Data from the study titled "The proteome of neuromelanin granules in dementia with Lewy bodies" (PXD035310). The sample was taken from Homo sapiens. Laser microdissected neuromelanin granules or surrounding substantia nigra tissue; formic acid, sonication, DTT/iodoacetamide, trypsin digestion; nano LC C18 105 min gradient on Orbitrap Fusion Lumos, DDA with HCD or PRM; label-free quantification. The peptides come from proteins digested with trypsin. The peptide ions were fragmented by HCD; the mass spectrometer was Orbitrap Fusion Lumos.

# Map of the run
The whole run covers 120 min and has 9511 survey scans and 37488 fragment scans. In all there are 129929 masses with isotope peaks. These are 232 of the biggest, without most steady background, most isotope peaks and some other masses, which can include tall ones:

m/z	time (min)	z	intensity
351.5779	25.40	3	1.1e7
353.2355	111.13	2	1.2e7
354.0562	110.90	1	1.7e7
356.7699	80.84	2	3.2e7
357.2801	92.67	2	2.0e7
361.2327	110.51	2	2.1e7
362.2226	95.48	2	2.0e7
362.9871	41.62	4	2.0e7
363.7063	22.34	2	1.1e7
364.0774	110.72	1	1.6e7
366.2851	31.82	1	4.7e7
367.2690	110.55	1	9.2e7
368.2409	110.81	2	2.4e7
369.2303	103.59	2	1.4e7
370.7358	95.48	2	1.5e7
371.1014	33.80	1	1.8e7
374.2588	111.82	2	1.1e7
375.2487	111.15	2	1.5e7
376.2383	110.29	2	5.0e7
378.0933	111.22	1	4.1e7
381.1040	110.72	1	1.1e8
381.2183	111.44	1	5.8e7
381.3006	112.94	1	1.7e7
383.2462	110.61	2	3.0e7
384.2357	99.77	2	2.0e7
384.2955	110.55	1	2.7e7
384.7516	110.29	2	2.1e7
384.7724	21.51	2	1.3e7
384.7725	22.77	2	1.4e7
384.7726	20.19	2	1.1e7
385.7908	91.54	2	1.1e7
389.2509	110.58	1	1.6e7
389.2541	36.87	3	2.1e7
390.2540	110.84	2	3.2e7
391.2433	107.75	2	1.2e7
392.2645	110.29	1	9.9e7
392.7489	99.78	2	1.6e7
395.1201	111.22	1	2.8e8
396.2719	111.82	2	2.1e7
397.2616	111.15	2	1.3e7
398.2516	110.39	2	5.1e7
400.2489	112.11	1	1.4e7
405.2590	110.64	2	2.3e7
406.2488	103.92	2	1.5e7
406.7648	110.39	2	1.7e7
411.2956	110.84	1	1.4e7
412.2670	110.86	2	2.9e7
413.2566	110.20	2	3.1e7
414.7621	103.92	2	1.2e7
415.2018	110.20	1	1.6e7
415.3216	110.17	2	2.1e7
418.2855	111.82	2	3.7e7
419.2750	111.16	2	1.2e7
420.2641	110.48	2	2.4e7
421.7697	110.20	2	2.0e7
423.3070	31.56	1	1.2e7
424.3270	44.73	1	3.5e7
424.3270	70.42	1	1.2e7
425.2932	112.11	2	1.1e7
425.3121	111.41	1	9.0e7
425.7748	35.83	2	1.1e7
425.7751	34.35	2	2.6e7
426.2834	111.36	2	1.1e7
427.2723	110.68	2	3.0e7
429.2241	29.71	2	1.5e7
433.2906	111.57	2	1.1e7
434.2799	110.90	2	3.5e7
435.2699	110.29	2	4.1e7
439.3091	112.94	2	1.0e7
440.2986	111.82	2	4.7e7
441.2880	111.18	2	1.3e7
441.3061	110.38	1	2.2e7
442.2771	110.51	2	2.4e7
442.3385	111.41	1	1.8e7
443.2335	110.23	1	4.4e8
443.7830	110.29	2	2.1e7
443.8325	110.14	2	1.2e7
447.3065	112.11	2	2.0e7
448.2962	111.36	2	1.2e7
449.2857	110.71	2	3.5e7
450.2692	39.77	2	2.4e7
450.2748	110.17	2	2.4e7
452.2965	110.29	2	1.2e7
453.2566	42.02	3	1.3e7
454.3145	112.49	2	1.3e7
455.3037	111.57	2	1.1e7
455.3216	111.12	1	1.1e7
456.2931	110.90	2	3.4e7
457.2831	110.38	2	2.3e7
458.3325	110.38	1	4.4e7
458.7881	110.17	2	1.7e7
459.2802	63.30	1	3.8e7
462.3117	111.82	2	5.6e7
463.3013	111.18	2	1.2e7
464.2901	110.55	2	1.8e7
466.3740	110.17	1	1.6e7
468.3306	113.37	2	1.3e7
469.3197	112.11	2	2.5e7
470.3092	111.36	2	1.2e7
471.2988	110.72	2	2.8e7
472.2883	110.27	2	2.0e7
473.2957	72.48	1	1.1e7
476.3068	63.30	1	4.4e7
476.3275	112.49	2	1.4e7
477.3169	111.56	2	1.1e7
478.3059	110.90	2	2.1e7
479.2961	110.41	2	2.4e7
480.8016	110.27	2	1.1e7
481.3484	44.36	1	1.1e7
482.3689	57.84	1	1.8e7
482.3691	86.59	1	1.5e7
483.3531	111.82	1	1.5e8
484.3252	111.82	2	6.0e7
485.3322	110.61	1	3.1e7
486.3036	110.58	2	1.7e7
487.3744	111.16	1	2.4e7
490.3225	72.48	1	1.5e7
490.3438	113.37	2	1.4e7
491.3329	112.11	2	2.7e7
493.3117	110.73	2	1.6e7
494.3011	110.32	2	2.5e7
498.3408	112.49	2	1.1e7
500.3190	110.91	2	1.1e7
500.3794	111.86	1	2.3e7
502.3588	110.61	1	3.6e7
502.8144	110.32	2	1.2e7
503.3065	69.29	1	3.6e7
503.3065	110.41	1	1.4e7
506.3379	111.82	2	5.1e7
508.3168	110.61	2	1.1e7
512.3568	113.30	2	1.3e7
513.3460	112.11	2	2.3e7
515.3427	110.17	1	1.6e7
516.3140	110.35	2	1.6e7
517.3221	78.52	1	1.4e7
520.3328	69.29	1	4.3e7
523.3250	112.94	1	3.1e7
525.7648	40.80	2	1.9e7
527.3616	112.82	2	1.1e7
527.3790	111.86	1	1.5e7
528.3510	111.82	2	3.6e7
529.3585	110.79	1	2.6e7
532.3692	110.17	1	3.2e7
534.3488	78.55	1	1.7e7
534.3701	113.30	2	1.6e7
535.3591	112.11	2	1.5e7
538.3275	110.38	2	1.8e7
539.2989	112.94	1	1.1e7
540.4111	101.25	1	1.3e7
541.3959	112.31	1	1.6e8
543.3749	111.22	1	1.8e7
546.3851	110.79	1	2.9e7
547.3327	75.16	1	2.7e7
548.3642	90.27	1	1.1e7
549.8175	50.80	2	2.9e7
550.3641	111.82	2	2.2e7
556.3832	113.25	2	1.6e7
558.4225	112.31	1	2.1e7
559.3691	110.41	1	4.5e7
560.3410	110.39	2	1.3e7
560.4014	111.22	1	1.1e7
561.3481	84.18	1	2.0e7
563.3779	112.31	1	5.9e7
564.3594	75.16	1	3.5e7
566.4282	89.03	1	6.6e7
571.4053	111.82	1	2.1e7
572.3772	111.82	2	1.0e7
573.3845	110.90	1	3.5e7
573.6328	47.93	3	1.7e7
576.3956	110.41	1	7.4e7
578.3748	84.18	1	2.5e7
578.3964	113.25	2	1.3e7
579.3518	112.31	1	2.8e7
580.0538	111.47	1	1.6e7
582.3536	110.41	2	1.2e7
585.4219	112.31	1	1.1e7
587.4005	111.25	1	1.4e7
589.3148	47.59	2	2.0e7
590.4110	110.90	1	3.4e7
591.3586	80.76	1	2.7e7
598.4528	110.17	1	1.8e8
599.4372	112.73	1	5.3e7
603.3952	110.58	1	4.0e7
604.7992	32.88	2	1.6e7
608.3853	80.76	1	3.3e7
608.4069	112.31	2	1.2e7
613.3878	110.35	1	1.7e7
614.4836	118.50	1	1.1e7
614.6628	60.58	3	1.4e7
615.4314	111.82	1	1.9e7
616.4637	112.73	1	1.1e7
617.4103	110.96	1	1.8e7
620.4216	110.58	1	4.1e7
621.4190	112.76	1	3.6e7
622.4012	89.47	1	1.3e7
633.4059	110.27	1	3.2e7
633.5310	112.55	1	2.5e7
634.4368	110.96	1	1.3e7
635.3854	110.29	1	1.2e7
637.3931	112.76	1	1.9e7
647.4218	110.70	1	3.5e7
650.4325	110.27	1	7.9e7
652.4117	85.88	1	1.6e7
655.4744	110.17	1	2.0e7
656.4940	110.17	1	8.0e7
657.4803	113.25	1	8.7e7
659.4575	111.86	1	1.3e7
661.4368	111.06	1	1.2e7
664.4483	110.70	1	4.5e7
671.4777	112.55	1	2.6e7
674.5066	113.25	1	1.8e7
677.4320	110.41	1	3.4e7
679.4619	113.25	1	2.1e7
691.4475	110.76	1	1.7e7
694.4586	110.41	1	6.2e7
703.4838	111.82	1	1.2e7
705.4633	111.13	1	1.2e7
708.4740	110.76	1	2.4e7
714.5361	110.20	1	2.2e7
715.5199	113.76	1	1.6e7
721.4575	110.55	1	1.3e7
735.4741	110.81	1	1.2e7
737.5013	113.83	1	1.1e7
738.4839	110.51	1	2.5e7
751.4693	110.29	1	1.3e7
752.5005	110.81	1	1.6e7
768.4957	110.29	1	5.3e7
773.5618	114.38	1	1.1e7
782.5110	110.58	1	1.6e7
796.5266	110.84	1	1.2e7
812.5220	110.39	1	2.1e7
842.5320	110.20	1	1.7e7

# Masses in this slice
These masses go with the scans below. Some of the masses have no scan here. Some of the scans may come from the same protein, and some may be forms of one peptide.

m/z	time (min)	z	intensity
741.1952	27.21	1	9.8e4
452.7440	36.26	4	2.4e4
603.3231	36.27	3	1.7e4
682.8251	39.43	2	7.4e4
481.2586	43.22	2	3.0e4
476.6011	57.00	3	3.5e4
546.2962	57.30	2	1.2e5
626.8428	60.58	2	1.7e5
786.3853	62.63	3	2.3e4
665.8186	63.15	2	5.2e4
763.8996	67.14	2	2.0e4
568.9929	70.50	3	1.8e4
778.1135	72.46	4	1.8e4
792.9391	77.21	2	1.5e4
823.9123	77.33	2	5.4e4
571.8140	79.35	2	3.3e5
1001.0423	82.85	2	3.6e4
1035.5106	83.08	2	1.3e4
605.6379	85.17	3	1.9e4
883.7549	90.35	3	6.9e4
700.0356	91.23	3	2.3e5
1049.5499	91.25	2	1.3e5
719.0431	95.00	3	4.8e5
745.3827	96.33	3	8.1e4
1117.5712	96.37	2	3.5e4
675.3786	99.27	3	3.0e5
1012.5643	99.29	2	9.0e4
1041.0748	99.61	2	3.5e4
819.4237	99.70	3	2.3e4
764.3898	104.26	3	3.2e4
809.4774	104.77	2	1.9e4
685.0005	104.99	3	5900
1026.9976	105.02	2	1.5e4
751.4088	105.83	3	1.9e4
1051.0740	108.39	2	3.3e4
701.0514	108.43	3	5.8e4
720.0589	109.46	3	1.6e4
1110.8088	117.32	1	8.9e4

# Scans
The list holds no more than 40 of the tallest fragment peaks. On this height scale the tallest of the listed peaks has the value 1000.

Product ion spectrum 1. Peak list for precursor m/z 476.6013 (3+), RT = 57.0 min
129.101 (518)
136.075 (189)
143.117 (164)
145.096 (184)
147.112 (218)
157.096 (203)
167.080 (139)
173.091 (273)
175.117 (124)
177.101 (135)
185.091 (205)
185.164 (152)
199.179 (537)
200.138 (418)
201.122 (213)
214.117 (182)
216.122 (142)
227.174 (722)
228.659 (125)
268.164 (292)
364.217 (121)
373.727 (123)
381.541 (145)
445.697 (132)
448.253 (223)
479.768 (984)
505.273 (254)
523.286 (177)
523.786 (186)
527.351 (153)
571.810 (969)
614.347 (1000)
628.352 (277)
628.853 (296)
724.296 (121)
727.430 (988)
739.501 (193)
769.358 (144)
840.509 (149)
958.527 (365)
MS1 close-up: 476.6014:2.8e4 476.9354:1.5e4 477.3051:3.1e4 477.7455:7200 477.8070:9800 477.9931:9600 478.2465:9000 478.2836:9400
Proposed sequence: ATLPSPDK[Carbamidomethyl]LPGFK [0.55] / ATLPSPD[Carbamidomethyl]KLPGFK [0.15]
Localization is not certain.
Protein: Ubiquitin-like modifier-activating enzyme 1 (UBA1, P22314), if the peptide is right
Marked peaks, assuming the first:
y1-18 129.101
a2 145.096
y1 147.112
b2 173.091
b3-18 268.164
y6^2 373.727
y10^3 381.541
y4 448.253
y8^2 479.768
y9^2 523.286
y9^2+i 523.786
y10^2 571.810
y11^2 628.352
y11^2+i 628.853
y8 958.527

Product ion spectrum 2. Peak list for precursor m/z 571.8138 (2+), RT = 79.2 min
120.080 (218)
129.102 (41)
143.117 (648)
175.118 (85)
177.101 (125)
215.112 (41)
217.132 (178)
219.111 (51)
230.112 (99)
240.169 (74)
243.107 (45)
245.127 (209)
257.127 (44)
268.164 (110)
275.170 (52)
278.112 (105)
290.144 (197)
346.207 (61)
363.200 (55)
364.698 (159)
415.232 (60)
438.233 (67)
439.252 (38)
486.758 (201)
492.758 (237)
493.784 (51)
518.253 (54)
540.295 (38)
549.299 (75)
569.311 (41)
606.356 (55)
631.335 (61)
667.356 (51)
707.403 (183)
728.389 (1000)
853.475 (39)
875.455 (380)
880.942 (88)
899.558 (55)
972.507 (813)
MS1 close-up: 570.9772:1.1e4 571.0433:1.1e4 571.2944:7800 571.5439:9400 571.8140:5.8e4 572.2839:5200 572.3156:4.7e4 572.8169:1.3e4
Proposed sequence: [Carbamidomethyl]-LPFPIIDDR [0.85]
Protein: Peroxiredoxin-6 (PRDX6, P30041)
Marked peaks:
imm F 120.080
a1 143.117
y1 175.118
internal-PF-28 217.132
a2 240.169
internal-PF 245.127
b2 268.164
y2 290.144
y6^2 364.698
b3 415.232
y7^2 438.233
internal-PIID 439.252
y8^2 486.758
y4 518.253
y5 631.335
y6 728.389
b7 853.475
y7 875.455
y8 972.507

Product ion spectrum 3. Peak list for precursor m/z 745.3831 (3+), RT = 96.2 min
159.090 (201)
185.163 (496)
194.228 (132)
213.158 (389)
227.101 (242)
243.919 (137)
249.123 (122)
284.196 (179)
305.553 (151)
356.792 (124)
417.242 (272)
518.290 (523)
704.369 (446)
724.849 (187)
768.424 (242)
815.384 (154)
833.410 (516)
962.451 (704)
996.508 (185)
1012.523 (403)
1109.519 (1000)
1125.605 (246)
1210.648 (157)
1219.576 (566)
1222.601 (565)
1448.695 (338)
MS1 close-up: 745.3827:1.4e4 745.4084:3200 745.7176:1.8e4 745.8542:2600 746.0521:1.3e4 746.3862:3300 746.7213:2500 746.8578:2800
Proposed sequence: IVASTLSNPELFEEWTGNVK [0.99]
Protein: Aspartate aminotransferase, cytoplasmic (GOT1, P17174)
Marked peaks:
imm W 159.090
a2 185.163
b2 213.158
internal-PE 227.101
b3 284.196
y4 417.242
y5 518.290
y6 704.369
y12^2 724.849
b8-18 768.424
y7 833.410
y8 962.451
b10 1012.523
y9 1109.519
b11 1125.605
y10 1222.601
y12 1448.695

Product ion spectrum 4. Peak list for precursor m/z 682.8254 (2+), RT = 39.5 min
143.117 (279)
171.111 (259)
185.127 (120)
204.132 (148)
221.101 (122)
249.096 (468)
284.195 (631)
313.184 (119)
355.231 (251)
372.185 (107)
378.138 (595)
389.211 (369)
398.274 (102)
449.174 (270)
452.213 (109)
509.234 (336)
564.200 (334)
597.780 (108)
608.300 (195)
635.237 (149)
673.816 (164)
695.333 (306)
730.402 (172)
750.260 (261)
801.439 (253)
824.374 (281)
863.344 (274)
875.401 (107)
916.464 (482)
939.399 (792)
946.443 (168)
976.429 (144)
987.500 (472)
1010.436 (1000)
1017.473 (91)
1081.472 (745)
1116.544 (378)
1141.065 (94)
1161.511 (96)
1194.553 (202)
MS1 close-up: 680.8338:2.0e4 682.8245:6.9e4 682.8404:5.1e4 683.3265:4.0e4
Proposed sequence: [Gln->pyro-Glu]-QHEADADLINAGK [0.99]
Protein: Succinyl-CoA:3-ketoacid coenzyme A transferase 1, mitochondrial (OXCT1, P55809)
Marked peaks:
y2 204.132
a2 221.101
b2 249.096
y4-17 372.185
b3 378.138
y4 389.211
b4 449.174
b5 564.200
b6 635.237
precursor-18^2 673.816
y7 730.402
b7 750.260
y8 801.439
b8 863.344
y9 916.464
b9 976.429
y10 987.500
y11 1116.544
b11 1161.511
Likely interfering peptide: GILAADESVGSM[Oxidation]AK, 2+, precursor 682.84. Ions: b2 171.111, b3 284.195, b4 355.231, y4 452.213, y5 509.234, y6 608.300, y7 695.333, y8 824.374, y9 939.399, y10 1010.436, y11 1081.472, y12 1194.553

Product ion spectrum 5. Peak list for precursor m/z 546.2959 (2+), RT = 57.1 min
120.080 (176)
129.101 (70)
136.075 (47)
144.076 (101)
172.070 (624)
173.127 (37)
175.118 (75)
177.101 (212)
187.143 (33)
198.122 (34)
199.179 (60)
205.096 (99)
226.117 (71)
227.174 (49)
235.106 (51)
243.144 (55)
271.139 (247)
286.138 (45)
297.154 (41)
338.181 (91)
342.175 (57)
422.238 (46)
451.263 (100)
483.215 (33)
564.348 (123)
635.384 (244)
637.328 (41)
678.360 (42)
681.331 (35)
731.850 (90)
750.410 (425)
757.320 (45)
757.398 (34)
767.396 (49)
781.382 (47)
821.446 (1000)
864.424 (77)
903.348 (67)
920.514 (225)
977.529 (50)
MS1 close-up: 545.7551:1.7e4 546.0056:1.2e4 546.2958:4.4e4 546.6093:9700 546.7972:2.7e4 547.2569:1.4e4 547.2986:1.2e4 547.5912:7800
Proposed sequence: [Carbamidomethyl]-GGVADALLYR [0.90]
Protein: Cytochrome c oxidase subunit 7A2, mitochondrial (COX7A2, P14406)
Marked peaks:
imm Y 136.075
a2 144.076
b2 172.070
y1 175.118
internal-LL-28 199.179
internal-LL 227.174
a3 243.144
b3 271.139
internal-VAD 286.138
y2 338.181
b4 342.175
y3 451.263
y4 564.348
y5 635.384
y6 750.410
y7 821.446
y8 920.514
y9 977.529

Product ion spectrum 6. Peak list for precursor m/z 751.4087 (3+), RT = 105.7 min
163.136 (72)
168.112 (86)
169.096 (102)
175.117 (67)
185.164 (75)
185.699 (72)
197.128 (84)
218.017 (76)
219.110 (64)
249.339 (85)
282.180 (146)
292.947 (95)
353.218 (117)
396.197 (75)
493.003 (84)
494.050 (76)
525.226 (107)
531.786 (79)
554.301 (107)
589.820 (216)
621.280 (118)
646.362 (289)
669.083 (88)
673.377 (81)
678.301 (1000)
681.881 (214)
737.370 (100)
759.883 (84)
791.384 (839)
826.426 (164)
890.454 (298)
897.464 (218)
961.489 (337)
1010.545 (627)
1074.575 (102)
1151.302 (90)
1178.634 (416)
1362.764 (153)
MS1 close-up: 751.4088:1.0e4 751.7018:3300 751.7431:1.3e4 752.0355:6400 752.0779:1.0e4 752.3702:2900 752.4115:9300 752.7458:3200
Proposed sequence: ALGVEQDLALPAIAVIGDQSSGK [0.90]
Protein: Interferon-induced GTP-binding protein Mx1 (MX1, P20591) (or a close relative)
Marked peaks:
internal-PA 169.096
internal-ALP 282.180
internal-ALPA 353.218
y8^2 396.197
y6 621.280
y7 678.301
y8 791.384
b8 826.426
y9 890.454
b9 897.464
y10 961.489
b10 1010.545
y11 1074.575
b12 1178.634
b14 1362.764

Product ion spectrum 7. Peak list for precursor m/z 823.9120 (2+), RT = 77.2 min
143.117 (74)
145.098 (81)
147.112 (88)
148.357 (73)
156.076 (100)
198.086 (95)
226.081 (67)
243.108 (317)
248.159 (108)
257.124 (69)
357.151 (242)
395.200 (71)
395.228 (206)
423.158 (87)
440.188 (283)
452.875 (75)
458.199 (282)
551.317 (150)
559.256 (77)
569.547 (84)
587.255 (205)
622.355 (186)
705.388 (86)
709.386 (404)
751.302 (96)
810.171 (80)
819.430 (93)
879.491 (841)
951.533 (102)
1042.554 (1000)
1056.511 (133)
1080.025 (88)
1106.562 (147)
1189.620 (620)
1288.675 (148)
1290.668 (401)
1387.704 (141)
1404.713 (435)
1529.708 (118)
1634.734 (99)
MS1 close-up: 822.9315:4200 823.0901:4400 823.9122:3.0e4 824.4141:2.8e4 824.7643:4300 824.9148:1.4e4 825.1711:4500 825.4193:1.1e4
Proposed sequence: [Carbamidomethyl]-ANNTFYGLSAGVFTK [0.50]
Protein: Aldehyde dehydrogenase 1A1 (ALDH1A1, P00352), if the peptide is right
Marked peaks:
y1 147.112
b2-17 226.081
b2 243.108
y2 248.159
b3 357.151
y3 395.228
b4-18 440.188
b4 458.199
y5 551.317
b5-18 587.255
y6 622.355
y7 709.386
b6-17 751.302
y9 879.491
y10 1042.554
y11 1189.620
y12 1290.668
y13 1404.713

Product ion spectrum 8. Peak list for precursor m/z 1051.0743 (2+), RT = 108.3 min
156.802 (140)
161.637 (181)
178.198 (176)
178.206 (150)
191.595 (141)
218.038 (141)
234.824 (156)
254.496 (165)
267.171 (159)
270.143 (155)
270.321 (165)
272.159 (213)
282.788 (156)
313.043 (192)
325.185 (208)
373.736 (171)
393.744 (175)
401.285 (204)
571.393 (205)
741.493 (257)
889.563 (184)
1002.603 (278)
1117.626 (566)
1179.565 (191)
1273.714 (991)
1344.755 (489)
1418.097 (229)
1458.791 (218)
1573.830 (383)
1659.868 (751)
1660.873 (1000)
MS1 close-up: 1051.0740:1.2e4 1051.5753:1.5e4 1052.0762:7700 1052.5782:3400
Proposed sequence: GLTAVSNNAGVDNFGLGLLLR [0.99]
Protein: Succinyl-CoA:3-ketoacid coenzyme A transferase 1, mitochondrial (OXCT1, P55809)
Marked peaks:
b3 272.159
b4-18 325.185
y3 401.285
y5 571.393
y7 741.493
y9 1002.603
y10 1117.626
y12 1273.714
y13 1344.755
y14 1458.791
y16 1659.868
y16+i 1660.873

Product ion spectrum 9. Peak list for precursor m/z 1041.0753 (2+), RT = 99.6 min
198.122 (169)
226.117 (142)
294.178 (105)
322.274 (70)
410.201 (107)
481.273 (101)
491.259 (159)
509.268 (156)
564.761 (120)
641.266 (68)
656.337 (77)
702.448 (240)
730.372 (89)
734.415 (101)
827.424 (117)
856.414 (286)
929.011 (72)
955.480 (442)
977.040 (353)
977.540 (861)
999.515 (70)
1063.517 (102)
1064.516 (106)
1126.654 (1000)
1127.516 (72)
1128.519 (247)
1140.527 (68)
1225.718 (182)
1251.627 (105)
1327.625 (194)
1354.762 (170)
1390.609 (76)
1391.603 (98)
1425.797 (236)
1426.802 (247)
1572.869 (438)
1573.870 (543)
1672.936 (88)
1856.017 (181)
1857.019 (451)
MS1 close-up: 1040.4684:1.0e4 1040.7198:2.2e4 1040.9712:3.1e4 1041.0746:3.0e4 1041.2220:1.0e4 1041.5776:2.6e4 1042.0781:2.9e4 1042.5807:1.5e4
Proposed sequence: [Carbamidomethyl]-APPSVFAEVPQAQPVLVFK [0.80]
Protein: Aspartate aminotransferase, cytoplasmic (GOT1, P17174), if the peptide is right
Marked peaks:
a2 198.122
b2 226.117
y2 294.178
b4 410.201
a5 481.273
b5-18 491.259
b5 509.268
b6 656.337
y6 702.448
b8 856.414
b9 955.480
y18^2 977.040
y10 1126.654
y11 1225.718
b12 1251.627
y12 1354.762
y13 1425.797
y13+i 1426.802
y14 1572.869
y14+i 1573.870
y17 1856.017

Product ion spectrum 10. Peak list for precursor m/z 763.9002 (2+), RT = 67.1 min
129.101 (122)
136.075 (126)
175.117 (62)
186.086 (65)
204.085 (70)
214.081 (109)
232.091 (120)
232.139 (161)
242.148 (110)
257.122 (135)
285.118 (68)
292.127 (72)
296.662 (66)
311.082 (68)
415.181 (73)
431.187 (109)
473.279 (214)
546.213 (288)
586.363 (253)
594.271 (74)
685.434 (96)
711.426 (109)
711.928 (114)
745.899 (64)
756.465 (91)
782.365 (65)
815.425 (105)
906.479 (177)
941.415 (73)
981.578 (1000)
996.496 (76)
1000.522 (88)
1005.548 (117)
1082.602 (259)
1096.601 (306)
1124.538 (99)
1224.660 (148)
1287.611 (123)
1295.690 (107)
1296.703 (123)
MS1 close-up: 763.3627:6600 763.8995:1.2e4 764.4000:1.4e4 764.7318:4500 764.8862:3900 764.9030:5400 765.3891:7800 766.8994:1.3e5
Proposed sequence: [Carbamidomethyl]-SSAQDPQAVLGALGR [0.70]
Protein: Valine--tRNA ligase (VARS1, P26640), if the peptide is right
Marked peaks:
y1 175.117
b2-18 214.081
b2 232.091
y2 232.139
internal-LGA 242.148
b3-18 285.118
b4 431.187
y5 473.279
b5 546.213
y6 586.363
y7 685.434
y8 756.465
y10 981.578
y11 1096.601
y12 1224.660
y13 1295.690
y13+i 1296.703

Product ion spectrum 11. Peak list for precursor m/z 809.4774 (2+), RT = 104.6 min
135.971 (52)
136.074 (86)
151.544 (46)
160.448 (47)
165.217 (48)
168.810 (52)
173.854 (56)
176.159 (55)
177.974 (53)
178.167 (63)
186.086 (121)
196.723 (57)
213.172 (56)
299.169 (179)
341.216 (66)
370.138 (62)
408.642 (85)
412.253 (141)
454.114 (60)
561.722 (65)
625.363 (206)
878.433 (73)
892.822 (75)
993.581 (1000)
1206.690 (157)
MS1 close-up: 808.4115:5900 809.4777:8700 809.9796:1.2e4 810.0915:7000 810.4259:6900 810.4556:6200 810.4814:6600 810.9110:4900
Proposed sequence: [Carbamidomethyl]-GALINVPPPFLGLPR [0.40]
Protein: Valine--tRNA ligase (VARS1, P26640), if the peptide is right
Marked peaks:
b2 186.086
b3 299.169
internal-LIN 341.216
b4 412.253
b6 625.363
y9 993.581
y11 1206.690

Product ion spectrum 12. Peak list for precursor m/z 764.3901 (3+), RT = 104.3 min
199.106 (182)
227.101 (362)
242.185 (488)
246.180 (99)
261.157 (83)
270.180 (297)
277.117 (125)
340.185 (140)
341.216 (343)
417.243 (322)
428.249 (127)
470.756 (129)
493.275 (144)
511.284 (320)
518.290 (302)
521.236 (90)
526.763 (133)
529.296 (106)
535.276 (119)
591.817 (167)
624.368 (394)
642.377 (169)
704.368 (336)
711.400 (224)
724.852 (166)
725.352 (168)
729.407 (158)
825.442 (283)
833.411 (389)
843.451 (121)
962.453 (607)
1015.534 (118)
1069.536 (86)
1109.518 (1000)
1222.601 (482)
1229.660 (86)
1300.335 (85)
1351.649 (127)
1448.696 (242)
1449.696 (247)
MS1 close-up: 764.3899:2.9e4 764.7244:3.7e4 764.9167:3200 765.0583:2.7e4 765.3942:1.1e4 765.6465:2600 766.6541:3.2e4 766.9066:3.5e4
Compared with scan 3, this peptide measures about 57.02 Da heavier. The peaks in common include that scan's y5, y6, y7, y8, y9, y10, y12 and y12^2. Shifted by that mass: scan 3's b2 to 270.180, b3 to 341.216, b10 to 1069.536.
Proposed sequence: [Carbamidomethyl]-IVASTLSNPELFEEWTGNVK [0.70]
Protein: Aspartate aminotransferase, cytoplasmic (GOT1, P17174), if the peptide is right
Marked peaks:
internal-PE-28 199.106
internal-PE 227.101
a2 242.185
y2 246.180
internal-LF 261.157
b2 270.180
internal-FE 277.117
internal-PEL 340.185
b3 341.216
y4 417.243
b4 428.249
b5-18 511.284
y5 518.290
b5 529.296
b6-18 624.368
b6 642.377
y6 704.368
b7-18 711.400
y12^2 724.852
y12^2+i 725.352
b7 729.407
b8-18 825.442
y7 833.411
b8 843.451
y8 962.453
b10 1069.536
y9 1109.518
y10 1222.601
y11 1351.649
y12 1448.696
y12+i 1449.696

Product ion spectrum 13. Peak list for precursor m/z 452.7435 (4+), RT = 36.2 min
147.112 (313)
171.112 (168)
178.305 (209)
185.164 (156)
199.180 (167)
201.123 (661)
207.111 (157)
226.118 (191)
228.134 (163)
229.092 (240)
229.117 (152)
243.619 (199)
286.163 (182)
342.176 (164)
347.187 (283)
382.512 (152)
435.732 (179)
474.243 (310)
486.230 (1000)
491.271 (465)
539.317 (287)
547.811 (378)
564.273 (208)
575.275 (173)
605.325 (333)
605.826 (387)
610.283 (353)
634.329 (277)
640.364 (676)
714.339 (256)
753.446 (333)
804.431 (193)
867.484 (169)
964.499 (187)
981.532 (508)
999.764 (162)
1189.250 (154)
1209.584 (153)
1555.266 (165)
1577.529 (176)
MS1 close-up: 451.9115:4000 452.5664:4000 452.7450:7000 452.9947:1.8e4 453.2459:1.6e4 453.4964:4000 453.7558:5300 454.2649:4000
Proposed sequence: NKQDLDINNITTYKK [0.99]
Protein: Calbindin (CALB1, P05937)
Marked peaks:
y1 147.112
internal-DL-28 201.123
b2-17 226.118
internal-IN 228.134
internal-NN 229.092
internal-DL 229.117
b4^2 243.619
internal-INN 342.176
b4 486.230
y8^2 491.271
y4 539.317
y9^2 547.811
y10^2 605.325
y10^2+i 605.826
y5 640.364
b6 714.339
y6 753.446
y7 867.484
y8-17 964.499
y8 981.532

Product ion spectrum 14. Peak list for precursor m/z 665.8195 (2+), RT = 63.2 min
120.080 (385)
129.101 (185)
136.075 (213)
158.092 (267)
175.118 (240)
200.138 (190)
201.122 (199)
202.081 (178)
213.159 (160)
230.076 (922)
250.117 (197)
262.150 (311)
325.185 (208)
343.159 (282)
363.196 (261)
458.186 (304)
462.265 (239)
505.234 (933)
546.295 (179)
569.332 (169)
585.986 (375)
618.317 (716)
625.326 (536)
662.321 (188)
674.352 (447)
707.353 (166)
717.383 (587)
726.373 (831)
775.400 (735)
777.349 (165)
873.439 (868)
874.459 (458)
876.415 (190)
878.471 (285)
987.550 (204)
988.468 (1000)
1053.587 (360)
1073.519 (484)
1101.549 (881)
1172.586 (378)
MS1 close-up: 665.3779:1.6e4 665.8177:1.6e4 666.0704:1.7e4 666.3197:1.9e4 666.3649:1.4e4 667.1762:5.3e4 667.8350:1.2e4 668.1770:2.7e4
Proposed sequence: [Carbamidomethyl]-GDLDFTYVTSR [0.70]
Protein: Auxilin (DNAJC6, O75061), if the peptide is right
Marked peaks:
imm F 120.080
imm Y 136.075
y1-17 158.092
y1 175.118
internal-VT 201.122
a2 202.081
b2 230.076
y2 262.150
b3 343.159
y3 363.196
b4 458.186
y4 462.265
y5 625.326
y6 726.373
y7 873.439
y8 988.468
y9 1101.549

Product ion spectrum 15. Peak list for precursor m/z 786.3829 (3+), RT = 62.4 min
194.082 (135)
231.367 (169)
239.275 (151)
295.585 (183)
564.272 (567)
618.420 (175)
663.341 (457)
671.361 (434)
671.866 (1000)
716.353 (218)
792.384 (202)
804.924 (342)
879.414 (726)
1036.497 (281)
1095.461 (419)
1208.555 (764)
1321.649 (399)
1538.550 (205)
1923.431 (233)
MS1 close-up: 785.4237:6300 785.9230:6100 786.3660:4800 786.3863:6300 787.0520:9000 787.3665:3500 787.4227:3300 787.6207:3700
Proposed sequence: YGYTHLSTGDLLRSEVSSGSAR via the M+1 peak [0.90]
Protein: Adenylate kinase isoenzyme 1 (AK1, P00568)
Marked peaks:
y6 564.272
y7 663.341
y8 792.384
y9 879.414
b11 1208.555
b12 1321.649

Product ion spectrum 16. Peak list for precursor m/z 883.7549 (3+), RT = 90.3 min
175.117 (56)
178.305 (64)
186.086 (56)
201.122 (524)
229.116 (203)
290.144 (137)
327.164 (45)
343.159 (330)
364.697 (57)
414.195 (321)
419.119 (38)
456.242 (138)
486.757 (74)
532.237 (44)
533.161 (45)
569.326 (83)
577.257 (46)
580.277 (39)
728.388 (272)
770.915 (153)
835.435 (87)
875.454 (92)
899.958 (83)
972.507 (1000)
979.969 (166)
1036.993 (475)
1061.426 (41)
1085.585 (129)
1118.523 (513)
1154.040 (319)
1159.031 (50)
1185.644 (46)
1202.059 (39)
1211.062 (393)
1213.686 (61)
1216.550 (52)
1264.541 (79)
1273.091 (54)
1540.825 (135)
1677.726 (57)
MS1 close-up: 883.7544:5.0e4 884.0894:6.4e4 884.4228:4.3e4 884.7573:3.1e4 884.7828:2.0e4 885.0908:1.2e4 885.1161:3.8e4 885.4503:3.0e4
Against scan 2, this peptide measures about 1506.63 Da heavier. The peaks in common include scan 2's y1, y2, y6, y6^2, y7, y8 and y8^2.
Proposed sequence: DINAYNC[Carbamidomethyl]EEPTEKLPFPIIDDR [0.99]
Protein: Peroxiredoxin-6 (PRDX6, P30041)
Marked peaks:
y1 175.117
internal-NA 186.086
a2 201.122
b2 229.116
y2 290.144
b3 343.159
y6^2 364.697
b4 414.195
internal-C[Carbamidomethyl]EE 419.119
internal-PTEK 456.242
y8^2 486.757
internal-NC[Carbamidomethyl]EE 533.161
internal-PTEKL 569.326
b5 577.257
y6 728.388
y13^2 770.915
y14^2 835.435
y7 875.454
y15^2 899.958
y8 972.507
y16^2 979.969
y17^2 1036.993
y9 1085.585
y18^2 1118.523
y19^2 1154.040
y20-18^2 1202.059
y20^2 1211.062
y10 1213.686
y13 1540.825
b14 1677.726

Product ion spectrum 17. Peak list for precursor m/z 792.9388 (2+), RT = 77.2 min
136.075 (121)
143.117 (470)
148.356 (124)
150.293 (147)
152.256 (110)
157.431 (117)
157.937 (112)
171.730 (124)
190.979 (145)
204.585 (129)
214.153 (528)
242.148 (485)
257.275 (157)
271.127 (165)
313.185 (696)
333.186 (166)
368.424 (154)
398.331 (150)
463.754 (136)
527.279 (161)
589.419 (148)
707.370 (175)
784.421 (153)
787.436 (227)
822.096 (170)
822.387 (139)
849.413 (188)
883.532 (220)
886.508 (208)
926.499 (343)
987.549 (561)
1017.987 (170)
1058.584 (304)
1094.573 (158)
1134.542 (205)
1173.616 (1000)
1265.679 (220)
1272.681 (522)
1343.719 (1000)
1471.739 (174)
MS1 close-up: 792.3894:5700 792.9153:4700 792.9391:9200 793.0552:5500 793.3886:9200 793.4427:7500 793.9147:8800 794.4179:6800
Proposed sequence: [Carbamidomethyl]-LAAVDATVNQVLASR [0.65]
Protein: Protein disulfide-isomerase A6 (PDIA6, Q15084), if the peptide is right
Marked peaks:
a1 143.117
a2 214.153
b2 242.148
b3 313.185
y3 333.186
b5 527.279
precursor-17^2 784.421
y7 787.436
y8 886.508
y9 987.549
y10 1058.584
y11 1173.616
y12 1272.681
y13 1343.719

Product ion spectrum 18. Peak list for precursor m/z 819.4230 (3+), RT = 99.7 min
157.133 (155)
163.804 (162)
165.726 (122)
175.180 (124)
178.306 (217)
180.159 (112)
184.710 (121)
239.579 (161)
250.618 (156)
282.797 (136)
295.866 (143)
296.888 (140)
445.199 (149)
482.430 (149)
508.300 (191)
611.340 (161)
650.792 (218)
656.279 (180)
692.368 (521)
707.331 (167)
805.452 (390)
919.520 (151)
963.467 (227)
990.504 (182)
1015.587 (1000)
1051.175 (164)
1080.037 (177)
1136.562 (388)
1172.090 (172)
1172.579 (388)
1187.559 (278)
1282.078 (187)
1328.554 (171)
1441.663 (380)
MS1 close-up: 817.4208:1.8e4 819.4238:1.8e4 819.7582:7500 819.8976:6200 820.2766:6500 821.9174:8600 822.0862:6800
Proposed sequence: IANDNSLNH[Carbamidomethyl]EYLPILGLAEFR [0.20] / IAND[Carbamidomethyl]NSLNHEYLPILGLAEFR [0.05] / IANDNSLNHE[Carbamidomethyl]YLPILGLAEFR [0.05]
Localization is not certain.
Protein: Aspartate aminotransferase, cytoplasmic (GOT1, P17174), if the peptide is right
Marked peaks, assuming the first:
a2 157.133
y9^2 508.300
b11-17^2 656.279
y6 692.368
y7 805.452
y9 1015.587
y19^2 1136.562
y20^2 1172.090
b12 1441.663

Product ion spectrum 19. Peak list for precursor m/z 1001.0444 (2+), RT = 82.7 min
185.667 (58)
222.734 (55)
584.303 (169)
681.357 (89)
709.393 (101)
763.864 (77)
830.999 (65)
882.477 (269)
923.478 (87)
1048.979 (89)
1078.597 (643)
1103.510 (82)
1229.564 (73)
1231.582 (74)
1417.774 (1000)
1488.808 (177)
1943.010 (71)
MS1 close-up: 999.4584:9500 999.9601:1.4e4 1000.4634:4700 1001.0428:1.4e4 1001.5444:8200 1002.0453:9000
Proposed sequence: GIVN[Deamidated]GAAPELPVPTGGPAVGAR [0.55]
Protein: V-type proton ATPase subunit B, brain isoform (ATP6V1B2, P21281), if the peptide is right
Marked peaks:
b7 584.303
b8 681.357
y15^2 709.393
y10 882.477
b10 923.478
y12 1078.597
y15 1417.774
y16 1488.808

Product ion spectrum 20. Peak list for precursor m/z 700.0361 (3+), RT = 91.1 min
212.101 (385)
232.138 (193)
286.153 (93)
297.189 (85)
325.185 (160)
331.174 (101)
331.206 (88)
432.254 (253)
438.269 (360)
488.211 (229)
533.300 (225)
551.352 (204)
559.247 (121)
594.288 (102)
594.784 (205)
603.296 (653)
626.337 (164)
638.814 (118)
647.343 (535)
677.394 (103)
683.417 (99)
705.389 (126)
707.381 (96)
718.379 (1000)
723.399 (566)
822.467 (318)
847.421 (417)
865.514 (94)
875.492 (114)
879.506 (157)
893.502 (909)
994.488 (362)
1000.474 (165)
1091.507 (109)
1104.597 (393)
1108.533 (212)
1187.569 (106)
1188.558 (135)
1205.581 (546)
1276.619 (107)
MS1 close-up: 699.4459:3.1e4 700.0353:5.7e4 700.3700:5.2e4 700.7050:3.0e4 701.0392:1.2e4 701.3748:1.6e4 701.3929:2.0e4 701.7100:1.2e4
Proposed sequence: PGGLLLGDVAPNFEANTTVGR [0.99]
Protein: Peroxiredoxin-6 (PRDX6, P30041)
Marked peaks:
b3 212.101
y2 232.138
a4 297.189
b4 325.185
y3 331.206
y4 432.254
b5 438.269
internal-PNFE 488.211
y5 533.300
b6 551.352
internal-PNFEA 559.247
y11-18^2 594.288
y11-17^2 594.784
y11^2 603.296
y12^2 638.814
y6 647.343
b8-18 705.389
y7 718.379
b8 723.399
b9 822.467
y8 847.421
a10 865.514
b10-18 875.492
b10 893.502
y9 994.488
y10-17 1091.507
b12 1104.597
y10 1108.533
y11-18 1187.569
y11-17 1188.558
y11 1205.581
y12 1276.619

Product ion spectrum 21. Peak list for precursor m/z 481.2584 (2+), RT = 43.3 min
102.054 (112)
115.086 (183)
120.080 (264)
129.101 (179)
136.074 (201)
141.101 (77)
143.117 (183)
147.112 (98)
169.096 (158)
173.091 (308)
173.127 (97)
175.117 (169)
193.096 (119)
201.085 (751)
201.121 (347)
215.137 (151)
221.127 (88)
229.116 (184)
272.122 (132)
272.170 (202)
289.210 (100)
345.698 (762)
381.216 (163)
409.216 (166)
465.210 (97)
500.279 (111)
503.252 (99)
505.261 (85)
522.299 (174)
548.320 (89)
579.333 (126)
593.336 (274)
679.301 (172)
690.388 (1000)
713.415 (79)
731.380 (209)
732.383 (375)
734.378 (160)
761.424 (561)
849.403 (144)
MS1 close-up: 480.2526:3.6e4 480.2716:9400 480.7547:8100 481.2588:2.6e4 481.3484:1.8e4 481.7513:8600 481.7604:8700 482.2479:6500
Proposed sequence: AEAPALFSR [0.99]
Protein: Receptor-type tyrosine-protein phosphatase-like N (PTPRN, Q16849)
Marked peaks:
imm E 102.054
imm F 120.080
internal-AP-28 141.101
internal-AP 169.096
a2 173.091
y1 175.117
b2 201.085
b3 272.122
y6^2 345.698
y7^2 381.216
y3 409.216
y4 522.299
y5 593.336
y6 690.388
y7 761.424

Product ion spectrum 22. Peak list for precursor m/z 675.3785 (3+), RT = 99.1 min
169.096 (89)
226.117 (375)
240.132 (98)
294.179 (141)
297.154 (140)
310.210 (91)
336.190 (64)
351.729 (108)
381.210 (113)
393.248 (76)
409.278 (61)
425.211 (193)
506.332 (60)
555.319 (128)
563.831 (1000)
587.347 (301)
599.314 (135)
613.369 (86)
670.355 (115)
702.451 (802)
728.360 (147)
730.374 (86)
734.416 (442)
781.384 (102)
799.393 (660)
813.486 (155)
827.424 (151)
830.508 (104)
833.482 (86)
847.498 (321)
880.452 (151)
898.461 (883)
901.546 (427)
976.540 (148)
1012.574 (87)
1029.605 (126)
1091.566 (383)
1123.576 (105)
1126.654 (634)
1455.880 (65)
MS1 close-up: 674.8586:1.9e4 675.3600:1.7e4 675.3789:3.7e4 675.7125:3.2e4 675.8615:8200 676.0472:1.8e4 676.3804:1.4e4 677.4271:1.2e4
Proposed sequence: APPSVFAEVPQAQPVLVFK [0.99]
Protein: Aspartate aminotransferase, cytoplasmic (GOT1, P17174)
Marked peaks:
b2 169.096
internal-PQ 226.117
y2 294.179
internal-PQA 297.154
internal-PVL 310.210
y6^2 351.729
internal-PPSV 381.210
y3 393.248
internal-PVLV 409.278
internal-PQAQ 425.211
y4 506.332
y10-17^2 555.319
y10^2 563.831
b6 599.314
y11^2 613.369
b7 670.355
y6 702.451
b8-18 781.384
b8 799.393
y7-17 813.486
y7 830.508
b9-18 880.452
b9 898.461
y8 901.546
y9-17 1012.574
y9 1029.605
b11 1123.576
y10 1126.654

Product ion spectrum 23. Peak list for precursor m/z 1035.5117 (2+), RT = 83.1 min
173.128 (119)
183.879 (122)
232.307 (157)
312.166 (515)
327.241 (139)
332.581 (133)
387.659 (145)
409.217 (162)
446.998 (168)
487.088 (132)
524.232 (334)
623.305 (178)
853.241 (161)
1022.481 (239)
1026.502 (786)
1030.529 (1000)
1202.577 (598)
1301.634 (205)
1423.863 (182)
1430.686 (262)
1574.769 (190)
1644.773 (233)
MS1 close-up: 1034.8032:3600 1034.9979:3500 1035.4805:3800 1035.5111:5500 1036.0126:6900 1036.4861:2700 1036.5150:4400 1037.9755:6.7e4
Proposed sequence: QPSLDVEVGDPNPDVVSFR [0.90]
Protein: Dual specificity calcium/calmodulin-dependent 3',5'-cyclic nucleotide phosphodiesterase 1B (PDE1B, Q01064)
Marked peaks:
y3 409.217
b5-17 524.232
b6-17 623.305
b10-18 1022.481
precursor-18^2 1026.502
y9 1030.529
y11 1202.577
y12 1301.634
y13 1430.686
y15 1644.773

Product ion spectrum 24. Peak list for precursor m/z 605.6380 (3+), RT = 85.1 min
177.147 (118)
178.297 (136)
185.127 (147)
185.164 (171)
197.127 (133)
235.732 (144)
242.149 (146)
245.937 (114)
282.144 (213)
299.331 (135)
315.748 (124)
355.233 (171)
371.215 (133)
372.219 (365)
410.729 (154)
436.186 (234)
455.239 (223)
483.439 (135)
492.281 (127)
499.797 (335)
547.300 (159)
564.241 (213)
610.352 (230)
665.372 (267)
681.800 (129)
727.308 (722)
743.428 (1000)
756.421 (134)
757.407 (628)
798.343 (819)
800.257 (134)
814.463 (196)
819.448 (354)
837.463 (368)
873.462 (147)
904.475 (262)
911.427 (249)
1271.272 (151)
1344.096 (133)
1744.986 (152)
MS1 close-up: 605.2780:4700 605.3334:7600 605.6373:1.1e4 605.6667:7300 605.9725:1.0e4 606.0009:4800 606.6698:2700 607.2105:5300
Proposed sequence: [Carbamidomethyl]-LALTTAEFLAYQC[Carbamidomethyl]EK [0.70]
Protein: V-type proton ATPase subunit B, brain isoform (ATP6V1B2, P21281) (or a close relative), if the peptide is right
Marked peaks:
b2 242.149
b3 355.233
y3 436.186
y4 564.241
b6-18 610.352
y5 727.308
b7 757.407
y6 798.343
b8 904.475
y7 911.427

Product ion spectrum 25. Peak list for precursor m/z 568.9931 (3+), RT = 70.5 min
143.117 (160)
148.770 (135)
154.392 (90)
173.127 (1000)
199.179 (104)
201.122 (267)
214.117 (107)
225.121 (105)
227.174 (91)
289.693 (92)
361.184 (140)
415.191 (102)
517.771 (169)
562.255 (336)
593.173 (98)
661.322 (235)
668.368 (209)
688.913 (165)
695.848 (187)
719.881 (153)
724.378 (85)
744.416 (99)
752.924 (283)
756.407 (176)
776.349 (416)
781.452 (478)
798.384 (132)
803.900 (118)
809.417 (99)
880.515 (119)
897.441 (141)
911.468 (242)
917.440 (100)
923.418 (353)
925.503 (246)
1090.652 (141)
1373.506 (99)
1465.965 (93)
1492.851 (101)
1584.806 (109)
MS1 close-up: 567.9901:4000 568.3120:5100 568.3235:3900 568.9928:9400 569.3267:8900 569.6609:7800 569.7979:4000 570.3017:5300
Proposed sequence: TVSGVNGPLVILDH[Carbamidomethyl]VK [0.30] / TVSGVNGPLVILD[Carbamidomethyl]HVK [0.10]
Localization is not certain.
Protein: V-type proton ATPase subunit B, brain isoform (ATP6V1B2, P21281), if the peptide is right
Marked peaks, assuming the first:
a2 173.127
b2 201.122
y5 668.368
y14-17^2 744.416
y14^2 752.924
y6 781.452
y7 880.515
y9 1090.652

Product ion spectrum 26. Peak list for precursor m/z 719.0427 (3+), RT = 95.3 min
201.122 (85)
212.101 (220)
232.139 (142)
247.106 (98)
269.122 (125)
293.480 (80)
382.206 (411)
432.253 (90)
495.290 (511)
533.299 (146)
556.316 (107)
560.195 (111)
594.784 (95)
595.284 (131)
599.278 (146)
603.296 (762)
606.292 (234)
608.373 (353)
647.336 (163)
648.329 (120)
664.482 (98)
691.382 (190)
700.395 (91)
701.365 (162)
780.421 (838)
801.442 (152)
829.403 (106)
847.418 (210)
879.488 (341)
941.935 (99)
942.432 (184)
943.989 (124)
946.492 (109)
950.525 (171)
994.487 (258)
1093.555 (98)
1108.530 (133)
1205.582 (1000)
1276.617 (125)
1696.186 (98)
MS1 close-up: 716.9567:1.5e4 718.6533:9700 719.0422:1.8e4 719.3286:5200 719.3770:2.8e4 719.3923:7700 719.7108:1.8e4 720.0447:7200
Compared with scan 20, this peptide measures about 57.02 Da heavier. Recurring here: that scan's y5, y6, y8, y9, y10, y11, y11^2 and y12. Shifted by that mass: that scan's b3 to 269.122, b4 to 382.206, b5 to 495.290, b6 to 608.373, b8 to 780.421.
Proposed sequence: [Carbamidomethyl]-PGGLLLGDVAPNFEANTTVGR [0.75]
Protein: Peroxiredoxin-6 (PRDX6, P30041), if the peptide is right
Marked peaks:
internal-TV 201.122
b2 212.101
y2 232.139
b3 269.122
b4 382.206
y4 432.253
b5 495.290
y5 533.299
y11-17^2 594.784
y11-17^2+i 595.284
y11^2 603.296
b6 608.373
y6 647.336
b8 780.421
y8-18 829.403
y8 847.418
b9 879.488
y18^2 943.989
b10 950.525
y9 994.487
y10 1108.530
y11 1205.582
y12 1276.617

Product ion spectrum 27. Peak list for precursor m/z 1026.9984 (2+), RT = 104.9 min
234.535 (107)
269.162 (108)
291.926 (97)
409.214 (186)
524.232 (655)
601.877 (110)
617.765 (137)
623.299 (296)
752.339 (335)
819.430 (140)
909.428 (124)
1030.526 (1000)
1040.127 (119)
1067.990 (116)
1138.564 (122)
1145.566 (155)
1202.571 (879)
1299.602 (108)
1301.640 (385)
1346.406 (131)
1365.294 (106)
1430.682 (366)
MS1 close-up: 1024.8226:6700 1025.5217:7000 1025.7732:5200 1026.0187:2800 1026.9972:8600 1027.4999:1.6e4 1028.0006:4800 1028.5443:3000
Compared with scan 23, the neutral mass is about 17.03 Da lighter. The peaks in common include that scan's y3, y9, y11, y12 and y13.
Proposed sequence: [Gln->pyro-Glu]-QPSLDVEVGDPNPDVVSFR [0.90]
Protein: Dual specificity calcium/calmodulin-dependent 3',5'-cyclic nucleotide phosphodiesterase 1B (PDE1B, Q01064)
Marked peaks:
y3 409.214
b5 524.232
b6 623.299
b7 752.339
y7 819.430
y9 1030.526
y11 1202.571
y12 1301.640
y13 1430.682

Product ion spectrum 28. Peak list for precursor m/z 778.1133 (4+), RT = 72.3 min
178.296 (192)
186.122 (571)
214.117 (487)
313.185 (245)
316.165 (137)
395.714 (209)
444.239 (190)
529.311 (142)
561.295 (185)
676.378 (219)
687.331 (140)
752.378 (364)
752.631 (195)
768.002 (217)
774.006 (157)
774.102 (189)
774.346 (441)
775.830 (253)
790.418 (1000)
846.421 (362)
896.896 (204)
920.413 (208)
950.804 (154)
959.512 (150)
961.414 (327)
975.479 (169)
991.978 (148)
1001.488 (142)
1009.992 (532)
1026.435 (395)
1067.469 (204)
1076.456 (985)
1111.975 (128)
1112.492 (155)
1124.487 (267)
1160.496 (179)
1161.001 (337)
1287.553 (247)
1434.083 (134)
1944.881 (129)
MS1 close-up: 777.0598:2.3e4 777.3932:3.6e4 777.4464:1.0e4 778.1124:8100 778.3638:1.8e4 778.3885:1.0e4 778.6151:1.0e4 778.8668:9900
Proposed sequence: [Carbamidomethyl]-KFPVFNPATEEELC[Carbamidomethyl]QVEEGDKEDVDK [0.25] / K[Carbamidomethyl]FPVFNPATEEELC[Carbamidomethyl]QVEEGDKEDVDK [0.10]
Localization is not certain.
Protein: Aldehyde dehydrogenase 1A1 (ALDH1A1, P00352), if the peptide is right
Marked peaks, assuming the first:
b1 186.122
b2-17 316.165
b6^2 395.714
b7^2 444.239
b4 529.311
b5 676.378
y20^3 774.006
y13^2 775.830
b6 790.418
y15^2 896.896
y16^2 961.414
y18^2 1076.456
y19^2 1111.975
y20^2 1160.496
y20^2+i 1161.001

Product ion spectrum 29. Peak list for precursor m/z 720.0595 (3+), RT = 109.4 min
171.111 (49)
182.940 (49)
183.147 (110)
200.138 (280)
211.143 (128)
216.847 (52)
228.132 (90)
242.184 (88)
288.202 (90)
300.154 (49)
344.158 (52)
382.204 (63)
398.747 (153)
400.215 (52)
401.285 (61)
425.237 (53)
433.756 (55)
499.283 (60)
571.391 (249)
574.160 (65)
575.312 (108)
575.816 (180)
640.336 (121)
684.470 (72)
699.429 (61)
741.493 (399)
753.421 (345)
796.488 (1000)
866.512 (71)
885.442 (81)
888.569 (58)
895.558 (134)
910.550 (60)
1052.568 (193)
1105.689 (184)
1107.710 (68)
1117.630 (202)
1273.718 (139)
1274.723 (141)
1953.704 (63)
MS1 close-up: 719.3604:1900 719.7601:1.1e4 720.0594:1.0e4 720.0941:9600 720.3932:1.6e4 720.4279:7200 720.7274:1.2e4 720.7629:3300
Relative to scan 8, this peptide measures about 57.02 Da heavier. Shared peaks include that scan's y3, y5, y7, y10 and y12.
Proposed sequence: [Carbamidomethyl]-GLTAVSNNAGVDNFGLGLLLR [0.65]
Protein: Succinyl-CoA:3-ketoacid coenzyme A transferase 1, mitochondrial (OXCT1, P55809), if the peptide is right
Marked peaks:
a2 200.138
b2 228.132
y2 288.202
b4-18 382.204
b4 400.215
y3 401.285
b5 499.283
y5 571.391
y6 684.470
y7 741.493
b9 885.442
y8 888.569
y10 1117.630
y12 1273.718
y12+i 1274.723

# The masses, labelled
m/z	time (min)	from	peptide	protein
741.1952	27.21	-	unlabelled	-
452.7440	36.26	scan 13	NKQDLDINNITTYKK	CALB1
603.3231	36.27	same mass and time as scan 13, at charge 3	NKQDLDINNITTYKK	CALB1
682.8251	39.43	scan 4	[Gln->pyro-Glu]-QHEADADLINAGK	OXCT1
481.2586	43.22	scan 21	AEAPALFSR	PTPRN
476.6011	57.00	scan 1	ATLPSPDK[Carbamidomethyl]LPGFK (uncertain)	UBA1, if the peptide is right
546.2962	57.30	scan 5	[Carbamidomethyl]-GGVADALLYR	COX7A2
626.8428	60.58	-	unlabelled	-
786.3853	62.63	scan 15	YGYTHLSTGDLLRSEVSSGSAR via the M+1 peak	AK1
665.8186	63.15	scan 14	[Carbamidomethyl]-GDLDFTYVTSR (uncertain)	DNAJC6, if the peptide is right
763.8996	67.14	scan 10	[Carbamidomethyl]-SSAQDPQAVLGALGR (uncertain)	VARS1, if the peptide is right
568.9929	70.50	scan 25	TVSGVNGPLVILDH[Carbamidomethyl]VK (only a guess)	ATP6V1B2, if the peptide is right
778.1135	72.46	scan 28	[Carbamidomethyl]-KFPVFNPATEEELC[Carbamidomethyl]QVEEGDKEDVDK (only a guess)	ALDH1A1, if the peptide is right
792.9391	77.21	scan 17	[Carbamidomethyl]-LAAVDATVNQVLASR (uncertain)	PDIA6, if the peptide is right
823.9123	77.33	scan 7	[Carbamidomethyl]-ANNTFYGLSAGVFTK (uncertain)	ALDH1A1, if the peptide is right
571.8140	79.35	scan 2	[Carbamidomethyl]-LPFPIIDDR	PRDX6
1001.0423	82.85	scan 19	GIVN[Deamidated]GAAPELPVPTGGPAVGAR (uncertain)	ATP6V1B2, if the peptide is right
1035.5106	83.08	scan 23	QPSLDVEVGDPNPDVVSFR	PDE1B
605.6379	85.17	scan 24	[Carbamidomethyl]-LALTTAEFLAYQC[Carbamidomethyl]EK (uncertain)	ATP6V1B2 (or a close relative), if the peptide is right
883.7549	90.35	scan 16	DINAYNC[Carbamidomethyl]EEPTEKLPFPIIDDR	PRDX6
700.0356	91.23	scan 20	PGGLLLGDVAPNFEANTTVGR	PRDX6
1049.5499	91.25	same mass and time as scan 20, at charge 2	PGGLLLGDVAPNFEANTTVGR	PRDX6
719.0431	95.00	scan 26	[Carbamidomethyl]-PGGLLLGDVAPNFEANTTVGR (uncertain)	PRDX6, if the peptide is right
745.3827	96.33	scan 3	IVASTLSNPELFEEWTGNVK	GOT1
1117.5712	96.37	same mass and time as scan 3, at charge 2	IVASTLSNPELFEEWTGNVK	GOT1
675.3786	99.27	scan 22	APPSVFAEVPQAQPVLVFK	GOT1
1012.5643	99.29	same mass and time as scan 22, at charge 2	APPSVFAEVPQAQPVLVFK	GOT1
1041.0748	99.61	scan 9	[Carbamidomethyl]-APPSVFAEVPQAQPVLVFK (uncertain)	GOT1, if the peptide is right
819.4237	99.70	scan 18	IANDNSLNH[Carbamidomethyl]EYLPILGLAEFR (only a guess)	GOT1, if the peptide is right
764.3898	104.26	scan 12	[Carbamidomethyl]-IVASTLSNPELFEEWTGNVK (uncertain)	GOT1, if the peptide is right
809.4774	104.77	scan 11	[Carbamidomethyl]-GALINVPPPFLGLPR (only a guess)	VARS1, if the peptide is right
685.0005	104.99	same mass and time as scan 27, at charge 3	[Gln->pyro-Glu]-QPSLDVEVGDPNPDVVSFR	PDE1B
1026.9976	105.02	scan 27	[Gln->pyro-Glu]-QPSLDVEVGDPNPDVVSFR	PDE1B
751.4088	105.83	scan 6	ALGVEQDLALPAIAVIGDQSSGK	MX1 (or a close relative)
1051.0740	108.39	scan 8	GLTAVSNNAGVDNFGLGLLLR	OXCT1
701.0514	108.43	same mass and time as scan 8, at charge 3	GLTAVSNNAGVDNFGLGLLLR	OXCT1
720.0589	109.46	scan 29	[Carbamidomethyl]-GLTAVSNNAGVDNFGLGLLLR (uncertain)	OXCT1, if the peptide is right
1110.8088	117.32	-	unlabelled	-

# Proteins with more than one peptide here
- Scans 2, 16 and 20: 3 peptides of Peroxiredoxin-6 (PRDX6, P30041). These scans cover residues 2-22 and 85-106 of its 224 residues. Scan 26 may belong here too.
- Scans 3 and 22: 2 peptides of Aspartate aminotransferase, cytoplasmic (GOT1, P17174). These scans cover residues 2-20 and 306-325 of its 413 residues. Scans 9, 12 and 18 may belong here too.
- Scans 4 and 8: 2 peptides of Succinyl-CoA:3-ketoacid coenzyme A transferase 1, mitochondrial (OXCT1, P55809). These scans cover residues 84-104 and 356-368 of its 520 residues. Scan 29 may belong here too.